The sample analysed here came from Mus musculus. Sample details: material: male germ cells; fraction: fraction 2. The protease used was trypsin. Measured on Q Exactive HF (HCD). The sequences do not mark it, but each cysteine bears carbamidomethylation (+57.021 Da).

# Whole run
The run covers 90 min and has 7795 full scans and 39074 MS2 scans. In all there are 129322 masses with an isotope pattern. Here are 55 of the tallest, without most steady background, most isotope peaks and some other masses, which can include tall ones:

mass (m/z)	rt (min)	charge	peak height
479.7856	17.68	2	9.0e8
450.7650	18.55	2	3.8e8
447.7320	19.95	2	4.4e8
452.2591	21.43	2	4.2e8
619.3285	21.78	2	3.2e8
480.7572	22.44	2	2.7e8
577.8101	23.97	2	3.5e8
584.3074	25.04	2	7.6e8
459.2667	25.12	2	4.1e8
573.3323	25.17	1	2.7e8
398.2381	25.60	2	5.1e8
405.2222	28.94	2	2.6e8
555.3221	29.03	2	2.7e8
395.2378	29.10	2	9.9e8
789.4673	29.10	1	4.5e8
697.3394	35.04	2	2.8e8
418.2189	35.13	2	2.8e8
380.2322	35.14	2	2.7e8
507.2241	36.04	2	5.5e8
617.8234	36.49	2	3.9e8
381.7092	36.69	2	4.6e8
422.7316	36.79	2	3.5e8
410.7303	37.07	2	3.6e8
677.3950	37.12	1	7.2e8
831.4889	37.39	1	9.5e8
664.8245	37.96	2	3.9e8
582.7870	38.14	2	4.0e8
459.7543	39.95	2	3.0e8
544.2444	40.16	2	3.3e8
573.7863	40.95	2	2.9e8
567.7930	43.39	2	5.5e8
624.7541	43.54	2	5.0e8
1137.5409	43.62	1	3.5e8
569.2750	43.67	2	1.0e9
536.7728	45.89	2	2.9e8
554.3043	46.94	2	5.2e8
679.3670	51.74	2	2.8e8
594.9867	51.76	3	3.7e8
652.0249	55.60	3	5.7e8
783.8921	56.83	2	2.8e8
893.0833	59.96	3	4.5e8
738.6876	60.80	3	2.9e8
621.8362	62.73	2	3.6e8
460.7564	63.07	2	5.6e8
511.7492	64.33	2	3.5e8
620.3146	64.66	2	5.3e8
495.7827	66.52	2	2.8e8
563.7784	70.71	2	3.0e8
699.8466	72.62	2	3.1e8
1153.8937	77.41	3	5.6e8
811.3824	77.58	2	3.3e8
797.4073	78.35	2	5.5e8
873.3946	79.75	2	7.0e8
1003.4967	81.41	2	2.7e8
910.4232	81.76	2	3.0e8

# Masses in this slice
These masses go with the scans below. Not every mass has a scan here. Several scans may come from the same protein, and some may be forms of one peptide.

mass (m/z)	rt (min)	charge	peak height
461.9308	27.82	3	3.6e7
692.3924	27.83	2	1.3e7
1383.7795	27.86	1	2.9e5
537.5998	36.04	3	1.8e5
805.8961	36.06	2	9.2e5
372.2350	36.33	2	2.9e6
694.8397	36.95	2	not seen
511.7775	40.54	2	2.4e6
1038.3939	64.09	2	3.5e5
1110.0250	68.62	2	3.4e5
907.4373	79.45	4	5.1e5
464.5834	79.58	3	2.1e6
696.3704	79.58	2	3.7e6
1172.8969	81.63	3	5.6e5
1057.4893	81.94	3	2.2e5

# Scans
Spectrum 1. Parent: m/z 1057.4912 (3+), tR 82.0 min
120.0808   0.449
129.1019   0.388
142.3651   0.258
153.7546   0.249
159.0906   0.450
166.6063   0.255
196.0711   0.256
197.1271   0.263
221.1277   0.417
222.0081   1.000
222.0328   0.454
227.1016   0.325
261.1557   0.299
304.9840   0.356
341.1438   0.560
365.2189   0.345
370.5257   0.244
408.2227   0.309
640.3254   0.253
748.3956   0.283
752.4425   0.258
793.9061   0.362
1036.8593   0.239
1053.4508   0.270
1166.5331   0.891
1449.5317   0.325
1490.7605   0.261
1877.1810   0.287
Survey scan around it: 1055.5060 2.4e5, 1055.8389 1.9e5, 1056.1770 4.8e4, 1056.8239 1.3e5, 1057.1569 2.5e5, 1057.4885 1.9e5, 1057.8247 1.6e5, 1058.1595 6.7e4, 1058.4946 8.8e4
Match: TFGSSDSESSTPENVGPPLILDENTWFNK selected as M+2, 0.60
Protein: RUN domain-containing protein 3B (Rundc3b, Q6PDC0), if the peptide is right
Peak annotations: 120.0808: imm. F | 129.1019: y1-H2O+ | 159.0906: imm. W | 221.1277: a2+ | 261.1557: y2+ | 341.1438: internal PEN | 365.2189: internal GPPL | 408.2227: y3+ | 640.3254: y10++ | 793.9061: y13++ | 1053.4508: y8+ | 1166.5331: y9+

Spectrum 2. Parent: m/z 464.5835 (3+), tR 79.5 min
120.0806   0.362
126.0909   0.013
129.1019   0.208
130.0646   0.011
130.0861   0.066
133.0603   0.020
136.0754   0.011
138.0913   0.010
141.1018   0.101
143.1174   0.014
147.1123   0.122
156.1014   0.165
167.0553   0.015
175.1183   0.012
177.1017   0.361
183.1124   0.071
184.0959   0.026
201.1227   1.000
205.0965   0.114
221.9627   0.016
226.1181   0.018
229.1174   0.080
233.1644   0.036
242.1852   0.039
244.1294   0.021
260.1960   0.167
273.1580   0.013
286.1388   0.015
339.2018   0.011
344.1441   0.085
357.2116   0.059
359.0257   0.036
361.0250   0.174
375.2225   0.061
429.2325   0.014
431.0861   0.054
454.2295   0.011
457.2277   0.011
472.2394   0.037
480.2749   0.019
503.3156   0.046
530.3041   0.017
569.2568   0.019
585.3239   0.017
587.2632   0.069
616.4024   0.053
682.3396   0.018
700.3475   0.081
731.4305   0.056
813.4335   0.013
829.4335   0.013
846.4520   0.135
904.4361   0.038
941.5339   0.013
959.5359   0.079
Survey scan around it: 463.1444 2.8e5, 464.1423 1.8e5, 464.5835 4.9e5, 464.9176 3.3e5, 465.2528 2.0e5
Match: DIGFLDDLKDLK, 0.99
Protein: tRNA pseudouridine synthase Pus10 (Pus10, Q9D3U0)
Peak annotations: 120.0806: imm. F | 129.1019: y1-H2O+ | 130.0861: y1-NH3+ | 147.1123: y1+ | 177.1017: internal GF-CO | 201.1227: a2+ | 205.0965: internal GF | 229.1174: b2+ | 242.1852: y2-H2O+ | 244.1294: internal KD | 260.1960: y2+ | 286.1388: b3+ | 344.1441: internal LDD | 357.2116: y3-H2O+ | 375.2225: y3+ | 457.2277: internal LDDL | 472.2394: internal DDLK | 480.2749: y8++ | 503.3156: y4+ | 616.4024: y5+ | 731.4305: y6+ | 829.4335: y7-NH3+ | 846.4520: y7+ | 941.5339: y8-H2O+ | 959.5359: y8+

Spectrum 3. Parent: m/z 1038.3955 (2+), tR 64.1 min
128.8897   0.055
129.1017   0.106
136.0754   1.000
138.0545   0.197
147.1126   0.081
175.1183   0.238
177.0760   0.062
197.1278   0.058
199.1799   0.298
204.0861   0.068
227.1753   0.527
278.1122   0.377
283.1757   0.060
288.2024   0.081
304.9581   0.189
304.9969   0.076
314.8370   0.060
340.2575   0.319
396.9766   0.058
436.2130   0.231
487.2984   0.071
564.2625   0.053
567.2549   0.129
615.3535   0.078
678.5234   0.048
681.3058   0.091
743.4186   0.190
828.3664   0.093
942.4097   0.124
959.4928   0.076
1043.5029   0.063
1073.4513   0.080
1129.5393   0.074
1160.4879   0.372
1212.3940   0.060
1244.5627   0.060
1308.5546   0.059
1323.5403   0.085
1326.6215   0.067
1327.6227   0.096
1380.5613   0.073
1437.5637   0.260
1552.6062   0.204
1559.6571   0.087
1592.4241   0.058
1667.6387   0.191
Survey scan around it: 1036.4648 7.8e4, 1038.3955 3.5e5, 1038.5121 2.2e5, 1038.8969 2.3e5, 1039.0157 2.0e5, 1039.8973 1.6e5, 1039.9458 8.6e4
Match: GGYMDDGGYSMNFNMSSSR, 0.99
Protein: RNA binding motif protein, X-linked-like-1 (Rbmxl1, Q91VM5)
Peak annotations: 136.0754: imm. Y | 175.1183: y1+ | 278.1122: b3+ | 436.2130: y4+ | 567.2549: y5+ | 681.3058: y6+ | 828.3664: y7+ | 942.4097: y8+ | 1073.4513: y9+ | 1160.4879: y10+ | 1323.5403: y11+ | 1380.5613: y12+ | 1552.6062: y14+ | 1667.6387: y15+
Probable co-eluting peptide: IIILDEADSM(+15.99)TDGAQQALR, 2+, precursor 1038.51. Ions: 227.1753: b2+ | 288.2024: y2+ | 340.2575: b3+ | 487.2984: y4+ | 615.3535: y5+ | 743.4186: y7+ | 959.4928: y9+

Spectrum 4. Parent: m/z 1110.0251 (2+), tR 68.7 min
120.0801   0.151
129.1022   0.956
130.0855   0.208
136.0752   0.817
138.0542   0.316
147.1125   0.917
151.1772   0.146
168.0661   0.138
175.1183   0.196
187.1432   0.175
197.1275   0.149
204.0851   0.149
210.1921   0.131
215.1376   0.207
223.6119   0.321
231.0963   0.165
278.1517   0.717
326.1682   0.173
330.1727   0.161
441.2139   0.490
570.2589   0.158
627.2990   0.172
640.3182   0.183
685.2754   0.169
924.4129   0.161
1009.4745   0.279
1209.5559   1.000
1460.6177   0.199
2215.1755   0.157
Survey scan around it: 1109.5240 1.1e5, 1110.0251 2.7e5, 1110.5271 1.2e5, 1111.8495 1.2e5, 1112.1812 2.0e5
Match: LTTEEALNHPWLQDEYMK selected as M+1, 0.90
Protein: Serine/threonine-protein kinase Chk2 (Chek2, Q9Z265)
Peak annotations: 129.1022: y1-H2O+ | 130.0855: y1-NH3+ | 136.0752: imm. Y | 147.1125: y1+ | 187.1432: a2+ | 197.1275: b2-H2O+ | 215.1376: b2+ | 231.0963: internal TE | 278.1517: y2+ | 441.2139: y3+ | 570.2589: y4+ | 627.2990: b6-H2O+ | 685.2754: y5+ | 1209.5559: y9+

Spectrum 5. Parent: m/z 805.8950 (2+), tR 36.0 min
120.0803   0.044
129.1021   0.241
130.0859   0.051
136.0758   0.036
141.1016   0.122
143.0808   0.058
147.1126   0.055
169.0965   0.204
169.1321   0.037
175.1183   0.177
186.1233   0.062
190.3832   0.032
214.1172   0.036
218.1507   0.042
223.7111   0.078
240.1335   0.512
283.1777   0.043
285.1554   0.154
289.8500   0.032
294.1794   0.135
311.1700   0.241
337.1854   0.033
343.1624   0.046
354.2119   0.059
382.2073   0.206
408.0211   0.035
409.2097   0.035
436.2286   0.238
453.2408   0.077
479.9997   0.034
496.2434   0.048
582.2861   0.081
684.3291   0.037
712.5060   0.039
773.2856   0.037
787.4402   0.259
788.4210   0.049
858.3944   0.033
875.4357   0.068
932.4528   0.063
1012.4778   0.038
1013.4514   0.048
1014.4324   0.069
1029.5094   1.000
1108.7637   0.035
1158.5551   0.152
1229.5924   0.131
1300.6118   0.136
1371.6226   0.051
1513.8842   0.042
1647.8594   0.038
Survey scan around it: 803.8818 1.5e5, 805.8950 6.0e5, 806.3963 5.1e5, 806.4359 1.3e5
Match: PAAAAAEPGPPASSFGGR, 0.99
Protein: Coiled-coil domain containing 71 like (Ccdc71l, E9Q4T4)
Peak annotations: 120.0803: imm. F | 141.1016: a2+ | 143.0808: internal AA | 169.0965: b2+ | 175.1183: y1+ | 214.1172: internal AAA | 240.1335: b3+ | 283.1777: a4+ | 285.1554: internal AAAA | 311.1700: b4+ | 343.1624: internal AAAE | 354.2119: a5+ | 382.2073: b5+ | 436.2286: y4+ | 453.2408: b6+ | 582.2861: b7+ | 875.4357: y9+ | 932.4528: y10+ | 1012.4778: y11-NH3+ | 1029.5094: y11+ | 1158.5551: y12+ | 1229.5924: y13+ | 1300.6118: y14+

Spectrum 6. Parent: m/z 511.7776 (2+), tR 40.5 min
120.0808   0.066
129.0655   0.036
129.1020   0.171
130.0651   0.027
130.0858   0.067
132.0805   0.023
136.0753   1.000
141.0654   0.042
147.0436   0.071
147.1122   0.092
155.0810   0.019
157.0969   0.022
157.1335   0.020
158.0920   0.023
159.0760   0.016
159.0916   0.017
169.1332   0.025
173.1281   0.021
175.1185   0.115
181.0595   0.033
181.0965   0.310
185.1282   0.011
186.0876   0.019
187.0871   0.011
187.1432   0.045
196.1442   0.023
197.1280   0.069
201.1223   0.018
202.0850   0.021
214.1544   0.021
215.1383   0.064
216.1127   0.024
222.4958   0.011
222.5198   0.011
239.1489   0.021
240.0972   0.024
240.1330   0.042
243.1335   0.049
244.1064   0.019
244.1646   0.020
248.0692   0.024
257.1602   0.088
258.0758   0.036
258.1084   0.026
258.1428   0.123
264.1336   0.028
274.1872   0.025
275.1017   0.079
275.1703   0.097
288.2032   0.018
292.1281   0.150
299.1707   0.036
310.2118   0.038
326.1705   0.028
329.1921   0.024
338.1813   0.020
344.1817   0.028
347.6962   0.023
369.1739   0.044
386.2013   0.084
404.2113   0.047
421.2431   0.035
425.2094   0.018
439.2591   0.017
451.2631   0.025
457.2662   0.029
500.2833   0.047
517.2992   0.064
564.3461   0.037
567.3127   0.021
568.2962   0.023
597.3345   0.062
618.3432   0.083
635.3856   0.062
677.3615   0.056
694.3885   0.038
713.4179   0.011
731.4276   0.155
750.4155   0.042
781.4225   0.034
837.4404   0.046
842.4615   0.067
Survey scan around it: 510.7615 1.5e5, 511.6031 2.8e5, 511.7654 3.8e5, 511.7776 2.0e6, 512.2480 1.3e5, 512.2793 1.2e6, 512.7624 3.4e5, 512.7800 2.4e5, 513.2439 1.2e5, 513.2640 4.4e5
Match: YQLTLEQK, 0.99
Protein: RUN domain-containing protein 3B (Rundc3b, Q6PDC0)
Peak annotations: 129.1020: y1-H2O+ | 130.0858: y1-NH3+ | 136.0753: imm. Y | 147.1122: y1+ | 187.1432: internal LT-CO | 197.1280: internal LT-H2O | 215.1383: internal LT | 240.0972: internal EQ-H2O | 243.1335: internal LE | 257.1602: y2-H2O+ | 258.1084: internal EQ | 258.1428: y2-NH3+ | 264.1336: a2+ | 275.1017: b2-NH3+ | 275.1703: y2+ | 292.1281: b2+ | 326.1705: internal TLE-H2O | 344.1817: internal TLE | 386.2013: y3-H2O+ | 404.2113: y3+ | 421.2431: y7-H2O++ | 457.2662: internal LTLE | 517.2992: y4+ | 618.3432: y5+ | 713.4179: y6-H2O+ | 731.4276: y6+ | 842.4615: y7-NH3+

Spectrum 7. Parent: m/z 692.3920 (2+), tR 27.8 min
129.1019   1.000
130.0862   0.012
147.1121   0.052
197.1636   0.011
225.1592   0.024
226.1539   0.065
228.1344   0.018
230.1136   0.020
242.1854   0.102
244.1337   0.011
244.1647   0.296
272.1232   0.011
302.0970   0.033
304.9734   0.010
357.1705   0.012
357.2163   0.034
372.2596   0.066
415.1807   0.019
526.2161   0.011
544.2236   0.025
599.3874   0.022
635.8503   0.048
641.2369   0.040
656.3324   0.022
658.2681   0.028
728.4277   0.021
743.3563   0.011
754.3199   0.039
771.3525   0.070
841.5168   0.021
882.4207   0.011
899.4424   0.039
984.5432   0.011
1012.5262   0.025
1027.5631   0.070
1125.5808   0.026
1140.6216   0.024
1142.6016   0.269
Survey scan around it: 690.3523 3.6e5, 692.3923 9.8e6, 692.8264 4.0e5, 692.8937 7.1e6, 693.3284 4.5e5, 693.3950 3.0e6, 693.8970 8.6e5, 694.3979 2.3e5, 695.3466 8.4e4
Match: LKN(+0.98)GELENIKPK, 0.99
Protein: Platelet-activating factor acetylhydrolase IB subunit alpha2 (Pafah1b2, Q61206)
Peak annotations: 129.1019: y1-H2O+ | 130.0862: y1-NH3+ | 147.1121: y1+ | 225.1592: b2-NH3+ | 226.1539: y2-H2O+ | 228.1344: internal NI | 242.1854: b2+ | 244.1647: y2+ | 302.0970: internal N(+0.98)GE | 357.2163: b3+ | 372.2596: y3+ | 415.1807: internal N(+0.98)GEL | 599.3874: y5+ | 635.8503: y11++ | 728.4277: y6+ | 841.5168: y7+ | 882.4207: b8-NH3+ | 899.4424: b8+ | 1012.5262: b9+ | 1125.5808: y10-NH3+ | 1140.6216: b10+ | 1142.6016: y10+

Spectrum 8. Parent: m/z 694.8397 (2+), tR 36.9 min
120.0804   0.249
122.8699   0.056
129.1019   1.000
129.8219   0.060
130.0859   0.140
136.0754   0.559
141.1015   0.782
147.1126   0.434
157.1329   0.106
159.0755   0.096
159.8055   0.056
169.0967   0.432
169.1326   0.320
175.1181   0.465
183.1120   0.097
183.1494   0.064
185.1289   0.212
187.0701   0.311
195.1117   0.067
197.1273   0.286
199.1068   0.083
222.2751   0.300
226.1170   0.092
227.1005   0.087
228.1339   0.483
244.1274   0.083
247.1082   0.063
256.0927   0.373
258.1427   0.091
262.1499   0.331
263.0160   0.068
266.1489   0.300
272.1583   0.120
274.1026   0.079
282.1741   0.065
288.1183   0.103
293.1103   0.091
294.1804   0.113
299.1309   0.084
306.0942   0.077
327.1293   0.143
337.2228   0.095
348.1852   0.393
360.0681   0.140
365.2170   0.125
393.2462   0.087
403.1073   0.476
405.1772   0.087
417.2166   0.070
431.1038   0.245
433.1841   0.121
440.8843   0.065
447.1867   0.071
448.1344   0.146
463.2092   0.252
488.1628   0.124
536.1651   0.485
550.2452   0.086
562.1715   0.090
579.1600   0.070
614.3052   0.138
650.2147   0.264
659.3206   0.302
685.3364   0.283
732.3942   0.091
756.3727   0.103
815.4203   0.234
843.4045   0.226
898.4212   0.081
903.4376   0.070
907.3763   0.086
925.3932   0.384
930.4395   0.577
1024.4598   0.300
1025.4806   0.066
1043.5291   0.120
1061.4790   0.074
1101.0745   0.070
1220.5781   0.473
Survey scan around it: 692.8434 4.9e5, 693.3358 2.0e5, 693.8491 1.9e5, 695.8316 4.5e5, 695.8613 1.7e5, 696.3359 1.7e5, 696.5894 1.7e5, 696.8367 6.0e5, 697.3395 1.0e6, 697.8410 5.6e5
Match: APPVVGGFNSN(+0.98)GGSK, 0.99
Protein: D-glucuronyl C5-epimerase (Glce, Q9EPS3)
Peak annotations: 120.0804: imm. F | 129.1019: y1-H2O+ | 130.0859: y1-NH3+ | 141.1015: a2+ | 147.1126: y1+ | 169.0967: b2+ | 266.1489: b3+ | 294.1804: internal PPV | 337.2228: a4+ | 348.1852: y4+ | 365.2170: b4+ | 393.2462: internal PPVV | 463.2092: y5+ | 550.2452: y6+ | 659.3206: y14++ | 907.3763: y10-H2O+ | 925.3932: y10+ | 1024.4598: y11+ | 1220.5781: y13+

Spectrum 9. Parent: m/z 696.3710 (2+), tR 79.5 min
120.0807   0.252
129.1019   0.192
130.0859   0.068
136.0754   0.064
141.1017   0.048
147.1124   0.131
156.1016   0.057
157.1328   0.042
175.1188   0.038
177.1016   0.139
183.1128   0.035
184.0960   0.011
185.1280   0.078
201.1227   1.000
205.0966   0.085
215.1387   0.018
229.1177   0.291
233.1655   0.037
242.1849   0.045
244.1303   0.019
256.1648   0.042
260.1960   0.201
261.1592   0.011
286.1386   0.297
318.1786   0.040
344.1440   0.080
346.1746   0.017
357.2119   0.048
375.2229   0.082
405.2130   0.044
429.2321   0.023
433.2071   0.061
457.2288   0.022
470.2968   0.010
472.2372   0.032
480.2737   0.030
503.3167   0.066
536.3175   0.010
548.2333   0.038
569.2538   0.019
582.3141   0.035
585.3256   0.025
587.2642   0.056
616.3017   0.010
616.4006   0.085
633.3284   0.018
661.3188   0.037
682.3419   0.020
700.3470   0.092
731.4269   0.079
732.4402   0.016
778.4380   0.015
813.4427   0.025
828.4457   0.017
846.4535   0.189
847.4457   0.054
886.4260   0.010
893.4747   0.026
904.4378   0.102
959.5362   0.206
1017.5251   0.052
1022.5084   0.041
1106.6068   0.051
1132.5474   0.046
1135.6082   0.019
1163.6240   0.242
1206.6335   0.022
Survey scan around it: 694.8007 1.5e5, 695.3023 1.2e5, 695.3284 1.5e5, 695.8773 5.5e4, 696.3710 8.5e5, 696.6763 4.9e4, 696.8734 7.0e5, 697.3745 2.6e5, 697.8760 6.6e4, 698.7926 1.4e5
Same neutral mass as scan 2, at another charge and at about the same time. The peaks in common include that scan's y2+, y3+, y4+, y5+, y6+, y7+, y8+ and y8++.
Match: DIGFLDDLKDLK, 0.99
Protein: tRNA pseudouridine synthase Pus10 (Pus10, Q9D3U0)
Peak annotations: 120.0807: imm. F | 129.1019: y1-H2O+ | 130.0859: y1-NH3+ | 147.1124: y1+ | 177.1016: internal GF-CO | 201.1227: a2+ | 205.0966: internal GF | 229.1177: b2+ | 233.1655: internal FL-CO | 242.1849: y2-H2O+ | 244.1303: internal KD | 260.1960: y2+ | 261.1592: internal FL | 286.1386: b3+ | 318.1786: internal IGF | 344.1440: internal LDD | 357.2119: y3-H2O+ | 375.2229: y3+ | 405.2130: a4+ | 433.2071: b4+ | 457.2288: internal LDDL | 470.2968: internal LKDL | 472.2372: internal DDLK | 480.2737: y8++ | 503.3167: y4+ | 582.3141: y10++ | 616.4006: y5+ | 661.3188: b6+ | 731.4269: y6+ | 828.4457: y7-H2O+ | 846.4535: y7+ | 959.5362: y8+ | 1017.5251: b9+ | 1106.6068: y9+ | 1132.5474: b10+ | 1163.6240: y10+

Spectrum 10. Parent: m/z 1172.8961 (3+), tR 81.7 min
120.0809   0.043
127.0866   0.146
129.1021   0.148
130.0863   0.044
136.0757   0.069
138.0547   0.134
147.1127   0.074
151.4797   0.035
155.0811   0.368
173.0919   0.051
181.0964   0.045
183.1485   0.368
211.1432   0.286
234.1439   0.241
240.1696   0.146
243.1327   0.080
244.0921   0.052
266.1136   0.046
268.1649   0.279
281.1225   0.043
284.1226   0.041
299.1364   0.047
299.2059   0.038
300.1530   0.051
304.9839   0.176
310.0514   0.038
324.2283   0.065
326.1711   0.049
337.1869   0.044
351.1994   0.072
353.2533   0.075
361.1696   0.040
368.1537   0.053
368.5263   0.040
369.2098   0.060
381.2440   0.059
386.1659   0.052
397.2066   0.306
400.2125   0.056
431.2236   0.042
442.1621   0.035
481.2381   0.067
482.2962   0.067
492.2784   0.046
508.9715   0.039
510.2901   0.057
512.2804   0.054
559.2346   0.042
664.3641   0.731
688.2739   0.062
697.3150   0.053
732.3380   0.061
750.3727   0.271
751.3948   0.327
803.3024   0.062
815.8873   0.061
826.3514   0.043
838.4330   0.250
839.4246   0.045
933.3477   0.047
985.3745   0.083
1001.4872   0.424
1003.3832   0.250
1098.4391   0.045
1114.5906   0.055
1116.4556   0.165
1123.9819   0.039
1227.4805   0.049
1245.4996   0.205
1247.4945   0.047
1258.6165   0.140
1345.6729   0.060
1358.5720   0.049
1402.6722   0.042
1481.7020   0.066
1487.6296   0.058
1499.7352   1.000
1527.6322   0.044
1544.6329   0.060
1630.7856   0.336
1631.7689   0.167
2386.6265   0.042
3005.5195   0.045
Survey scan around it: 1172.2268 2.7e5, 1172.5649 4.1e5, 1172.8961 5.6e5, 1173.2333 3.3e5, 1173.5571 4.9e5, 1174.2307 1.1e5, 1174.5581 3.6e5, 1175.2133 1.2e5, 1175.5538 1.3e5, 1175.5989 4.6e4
Match: LDDQSEDEALELEGP(+15.99)LIMPGSGSIYSSPGLYSK selected as M+3, 0.75; alternatively LDDQSEDEALELEGPLIM(+15.99)PGSGSIYSSPGLYSK selected as M+3, 0.15
Protein: Fermitin family homolog 2 (Fermt2, Q8CIB5)
Peak annotations (top candidate): 127.0866: internal PG-CO | 129.1021: y1-H2O+ | 130.0863: y1-NH3+ | 136.0757: imm. Y | 147.1127: y1+ | 155.0811: internal PG | 234.1439: y2+ | 243.1327: internal LE | 244.0921: internal DQ | 268.1649: internal PGL | 299.1364: internal PGSG | 300.1530: internal LEG | 386.1659: internal PGSGS | 397.2066: y3+ | 431.2236: internal PGLY | 492.2784: y4-H2O+ | 510.2901: y4+ | 559.2346: b5+ | 664.3641: y6+ | 688.2739: b6+ | 750.3727: y15++ | 751.3948: y7+ | 803.3024: b7+ | 815.8873: y16++ | 838.4330: y8+ | 985.3745: b9-H2O+ | 1001.4872: y9+ | 1003.3832: b9+ | 1098.4391: b10-H2O+ | 1114.5906: y10+ | 1116.4556: b10+ | 1227.4805: b11-H2O+ | 1245.4996: b11+ | 1258.6165: y12+ | 1345.6729: y13+ | 1358.5720: b12+ | 1402.6722: y14+ | 1481.7020: y15-H2O+ | 1487.6296: b13+ | 1499.7352: y15+ | 1527.6322: b14-NH3+ | 1544.6329: b14+ | 1630.7856: y16+

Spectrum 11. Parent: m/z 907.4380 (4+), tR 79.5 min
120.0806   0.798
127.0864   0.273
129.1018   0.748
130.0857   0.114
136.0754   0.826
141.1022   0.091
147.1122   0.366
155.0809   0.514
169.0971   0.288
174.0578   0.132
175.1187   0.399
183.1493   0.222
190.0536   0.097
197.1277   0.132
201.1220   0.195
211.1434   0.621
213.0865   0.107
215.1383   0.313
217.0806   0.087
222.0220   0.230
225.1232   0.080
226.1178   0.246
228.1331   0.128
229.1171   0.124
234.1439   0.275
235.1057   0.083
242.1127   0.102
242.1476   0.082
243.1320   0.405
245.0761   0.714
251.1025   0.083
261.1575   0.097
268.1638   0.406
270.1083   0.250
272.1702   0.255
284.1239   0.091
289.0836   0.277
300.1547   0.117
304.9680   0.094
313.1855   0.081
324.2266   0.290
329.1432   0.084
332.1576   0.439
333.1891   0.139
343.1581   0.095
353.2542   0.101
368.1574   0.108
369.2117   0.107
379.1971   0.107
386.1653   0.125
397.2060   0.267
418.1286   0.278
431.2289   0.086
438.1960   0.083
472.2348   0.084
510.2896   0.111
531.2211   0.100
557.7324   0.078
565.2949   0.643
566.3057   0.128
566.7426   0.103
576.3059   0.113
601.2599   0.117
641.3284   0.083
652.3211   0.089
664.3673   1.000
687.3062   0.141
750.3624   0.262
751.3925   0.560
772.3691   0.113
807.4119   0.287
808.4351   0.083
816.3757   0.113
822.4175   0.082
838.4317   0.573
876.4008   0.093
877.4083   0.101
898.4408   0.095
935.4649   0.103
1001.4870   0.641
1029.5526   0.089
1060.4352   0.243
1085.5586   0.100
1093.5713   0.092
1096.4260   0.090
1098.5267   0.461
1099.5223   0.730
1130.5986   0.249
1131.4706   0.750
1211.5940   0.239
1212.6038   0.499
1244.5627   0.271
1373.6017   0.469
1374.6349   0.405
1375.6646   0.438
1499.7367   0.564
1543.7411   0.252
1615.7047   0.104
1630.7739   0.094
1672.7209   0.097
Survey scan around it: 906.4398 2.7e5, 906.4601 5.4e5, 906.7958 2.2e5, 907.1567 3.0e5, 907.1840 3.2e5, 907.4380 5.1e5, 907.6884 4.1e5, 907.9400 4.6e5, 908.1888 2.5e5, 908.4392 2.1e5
Match: KLDDQSEDEALELEGPLIMPGSGSIYSSPGLYSK selected as M+1, 0.99
Protein: Fermitin family homolog 2 (Fermt2, Q8CIB5)
Peak annotations: 129.1018: y1-H2O+ | 130.0857: y1-NH3+ | 136.0754: imm. Y | 147.1122: y1+ | 234.1439: y2+ | 242.1127: internal PGS | 268.1638: internal GPL | 284.1239: internal EGP | 300.1547: internal LEG | 324.2266: internal PLI | 329.1432: internal SSPG | 379.1971: y3-H2O+ | 386.1653: internal PGSGS | 397.2060: y3+ | 431.2289: internal PGLY | 472.2348: b4+ | 510.2896: y4+ | 557.7324: b10-NH3++ | 664.3673: y6+ | 687.3062: b12++ | 750.3624: y15++ | 751.3925: y7+ | 816.3757: b7+ | 838.4317: y8+ | 876.4008: b16-H2O++ | 1001.4870: y9+ | 1060.4352: b9+ | 1131.4706: b10+ | 1244.5627: b11+ | 1373.6017: b12+ | 1499.7367: y15+ | 1615.7047: b14+ | 1630.7739: y16+

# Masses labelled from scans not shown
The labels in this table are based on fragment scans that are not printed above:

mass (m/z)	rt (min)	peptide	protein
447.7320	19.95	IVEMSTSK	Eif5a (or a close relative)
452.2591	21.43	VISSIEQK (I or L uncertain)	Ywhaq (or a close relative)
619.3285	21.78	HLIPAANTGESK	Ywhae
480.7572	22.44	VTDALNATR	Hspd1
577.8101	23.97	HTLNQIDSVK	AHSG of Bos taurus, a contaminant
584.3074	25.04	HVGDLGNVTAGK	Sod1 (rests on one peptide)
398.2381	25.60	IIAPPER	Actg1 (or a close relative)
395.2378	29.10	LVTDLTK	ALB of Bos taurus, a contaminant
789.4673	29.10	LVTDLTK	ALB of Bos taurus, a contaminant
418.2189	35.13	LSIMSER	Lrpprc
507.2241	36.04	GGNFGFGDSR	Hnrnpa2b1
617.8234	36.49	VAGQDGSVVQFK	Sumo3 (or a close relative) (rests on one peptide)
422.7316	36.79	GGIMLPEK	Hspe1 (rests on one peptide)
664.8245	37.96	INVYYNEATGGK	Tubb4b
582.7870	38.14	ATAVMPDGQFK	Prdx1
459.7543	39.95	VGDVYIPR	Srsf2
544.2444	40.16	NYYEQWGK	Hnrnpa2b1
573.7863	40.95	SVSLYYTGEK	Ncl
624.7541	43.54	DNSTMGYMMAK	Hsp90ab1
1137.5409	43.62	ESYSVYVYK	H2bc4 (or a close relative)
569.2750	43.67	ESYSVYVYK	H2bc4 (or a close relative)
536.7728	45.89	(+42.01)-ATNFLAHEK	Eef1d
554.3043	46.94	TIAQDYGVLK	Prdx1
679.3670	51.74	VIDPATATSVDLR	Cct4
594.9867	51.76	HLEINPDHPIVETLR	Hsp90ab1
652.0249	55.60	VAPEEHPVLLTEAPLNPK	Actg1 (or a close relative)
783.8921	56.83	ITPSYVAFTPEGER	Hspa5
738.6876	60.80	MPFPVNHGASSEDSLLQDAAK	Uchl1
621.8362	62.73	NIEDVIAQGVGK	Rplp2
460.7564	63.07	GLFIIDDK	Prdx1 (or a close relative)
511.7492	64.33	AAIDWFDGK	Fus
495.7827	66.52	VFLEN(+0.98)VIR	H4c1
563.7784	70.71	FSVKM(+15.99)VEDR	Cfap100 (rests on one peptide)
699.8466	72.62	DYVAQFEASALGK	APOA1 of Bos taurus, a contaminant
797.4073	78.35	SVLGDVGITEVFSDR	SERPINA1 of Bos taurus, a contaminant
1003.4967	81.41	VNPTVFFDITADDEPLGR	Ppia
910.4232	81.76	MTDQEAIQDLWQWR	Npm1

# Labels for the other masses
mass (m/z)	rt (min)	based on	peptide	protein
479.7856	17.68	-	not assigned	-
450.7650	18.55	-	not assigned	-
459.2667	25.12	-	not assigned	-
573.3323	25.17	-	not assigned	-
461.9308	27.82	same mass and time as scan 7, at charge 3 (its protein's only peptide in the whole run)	LKN(+0.98)GELENIKPK	Pafah1b2 (rests on one peptide)
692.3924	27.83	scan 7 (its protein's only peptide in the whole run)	LKN(+0.98)GELENIKPK	Pafah1b2 (rests on one peptide)
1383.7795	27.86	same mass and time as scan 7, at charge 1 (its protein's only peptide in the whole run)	LKN(+0.98)GELENIKPK	Pafah1b2 (rests on one peptide)
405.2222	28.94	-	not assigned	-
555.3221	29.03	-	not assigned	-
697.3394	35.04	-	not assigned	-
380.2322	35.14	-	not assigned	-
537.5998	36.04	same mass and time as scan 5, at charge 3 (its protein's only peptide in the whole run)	PAAAAAEPGPPASSFGGR	Ccdc71l (rests on one peptide)
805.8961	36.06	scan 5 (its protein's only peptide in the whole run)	PAAAAAEPGPPASSFGGR	Ccdc71l (rests on one peptide)
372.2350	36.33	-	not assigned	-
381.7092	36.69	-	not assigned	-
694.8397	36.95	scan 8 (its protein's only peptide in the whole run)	APPVVGGFNSN(+0.98)GGSK	Glce (rests on one peptide)
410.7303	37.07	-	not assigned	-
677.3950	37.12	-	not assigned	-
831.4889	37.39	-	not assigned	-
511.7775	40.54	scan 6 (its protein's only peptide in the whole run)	YQLTLEQK	Rundc3b (rests on one peptide)
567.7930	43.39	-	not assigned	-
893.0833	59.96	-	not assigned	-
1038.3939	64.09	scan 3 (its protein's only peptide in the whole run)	GGYMDDGGYSMNFNMSSSR	Rbmxl1 (rests on one peptide)
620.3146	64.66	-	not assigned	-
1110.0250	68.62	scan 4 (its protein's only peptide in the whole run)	LTTEEALNHPWLQDEYMK selected as M+1	Chek2 (rests on one peptide)
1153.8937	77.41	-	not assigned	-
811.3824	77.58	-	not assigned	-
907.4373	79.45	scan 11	KLDDQSEDEALELEGPLIMPGSGSIYSSPGLYSK selected as M+1	Fermt2
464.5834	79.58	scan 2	DIGFLDDLKDLK	Pus10
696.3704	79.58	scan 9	DIGFLDDLKDLK	Pus10
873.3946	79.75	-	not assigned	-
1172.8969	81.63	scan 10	LDDQSEDEALELEGP(+15.99)LIMPGSGSIYSSPGLYSK selected as M+3 (site uncertain)	Fermt2
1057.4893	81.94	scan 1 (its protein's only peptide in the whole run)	TFGSSDSESSTPENVGPPLILDENTWFNK selected as M+2 (uncertain)	Rundc3b, if the peptide is right (rests on one peptide)

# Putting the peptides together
- Scans 10 and 11: 2 peptides of Fermitin family homolog 2 (Fermt2, Q8CIB5). These scans cover residues 154-187 of its 680 residues.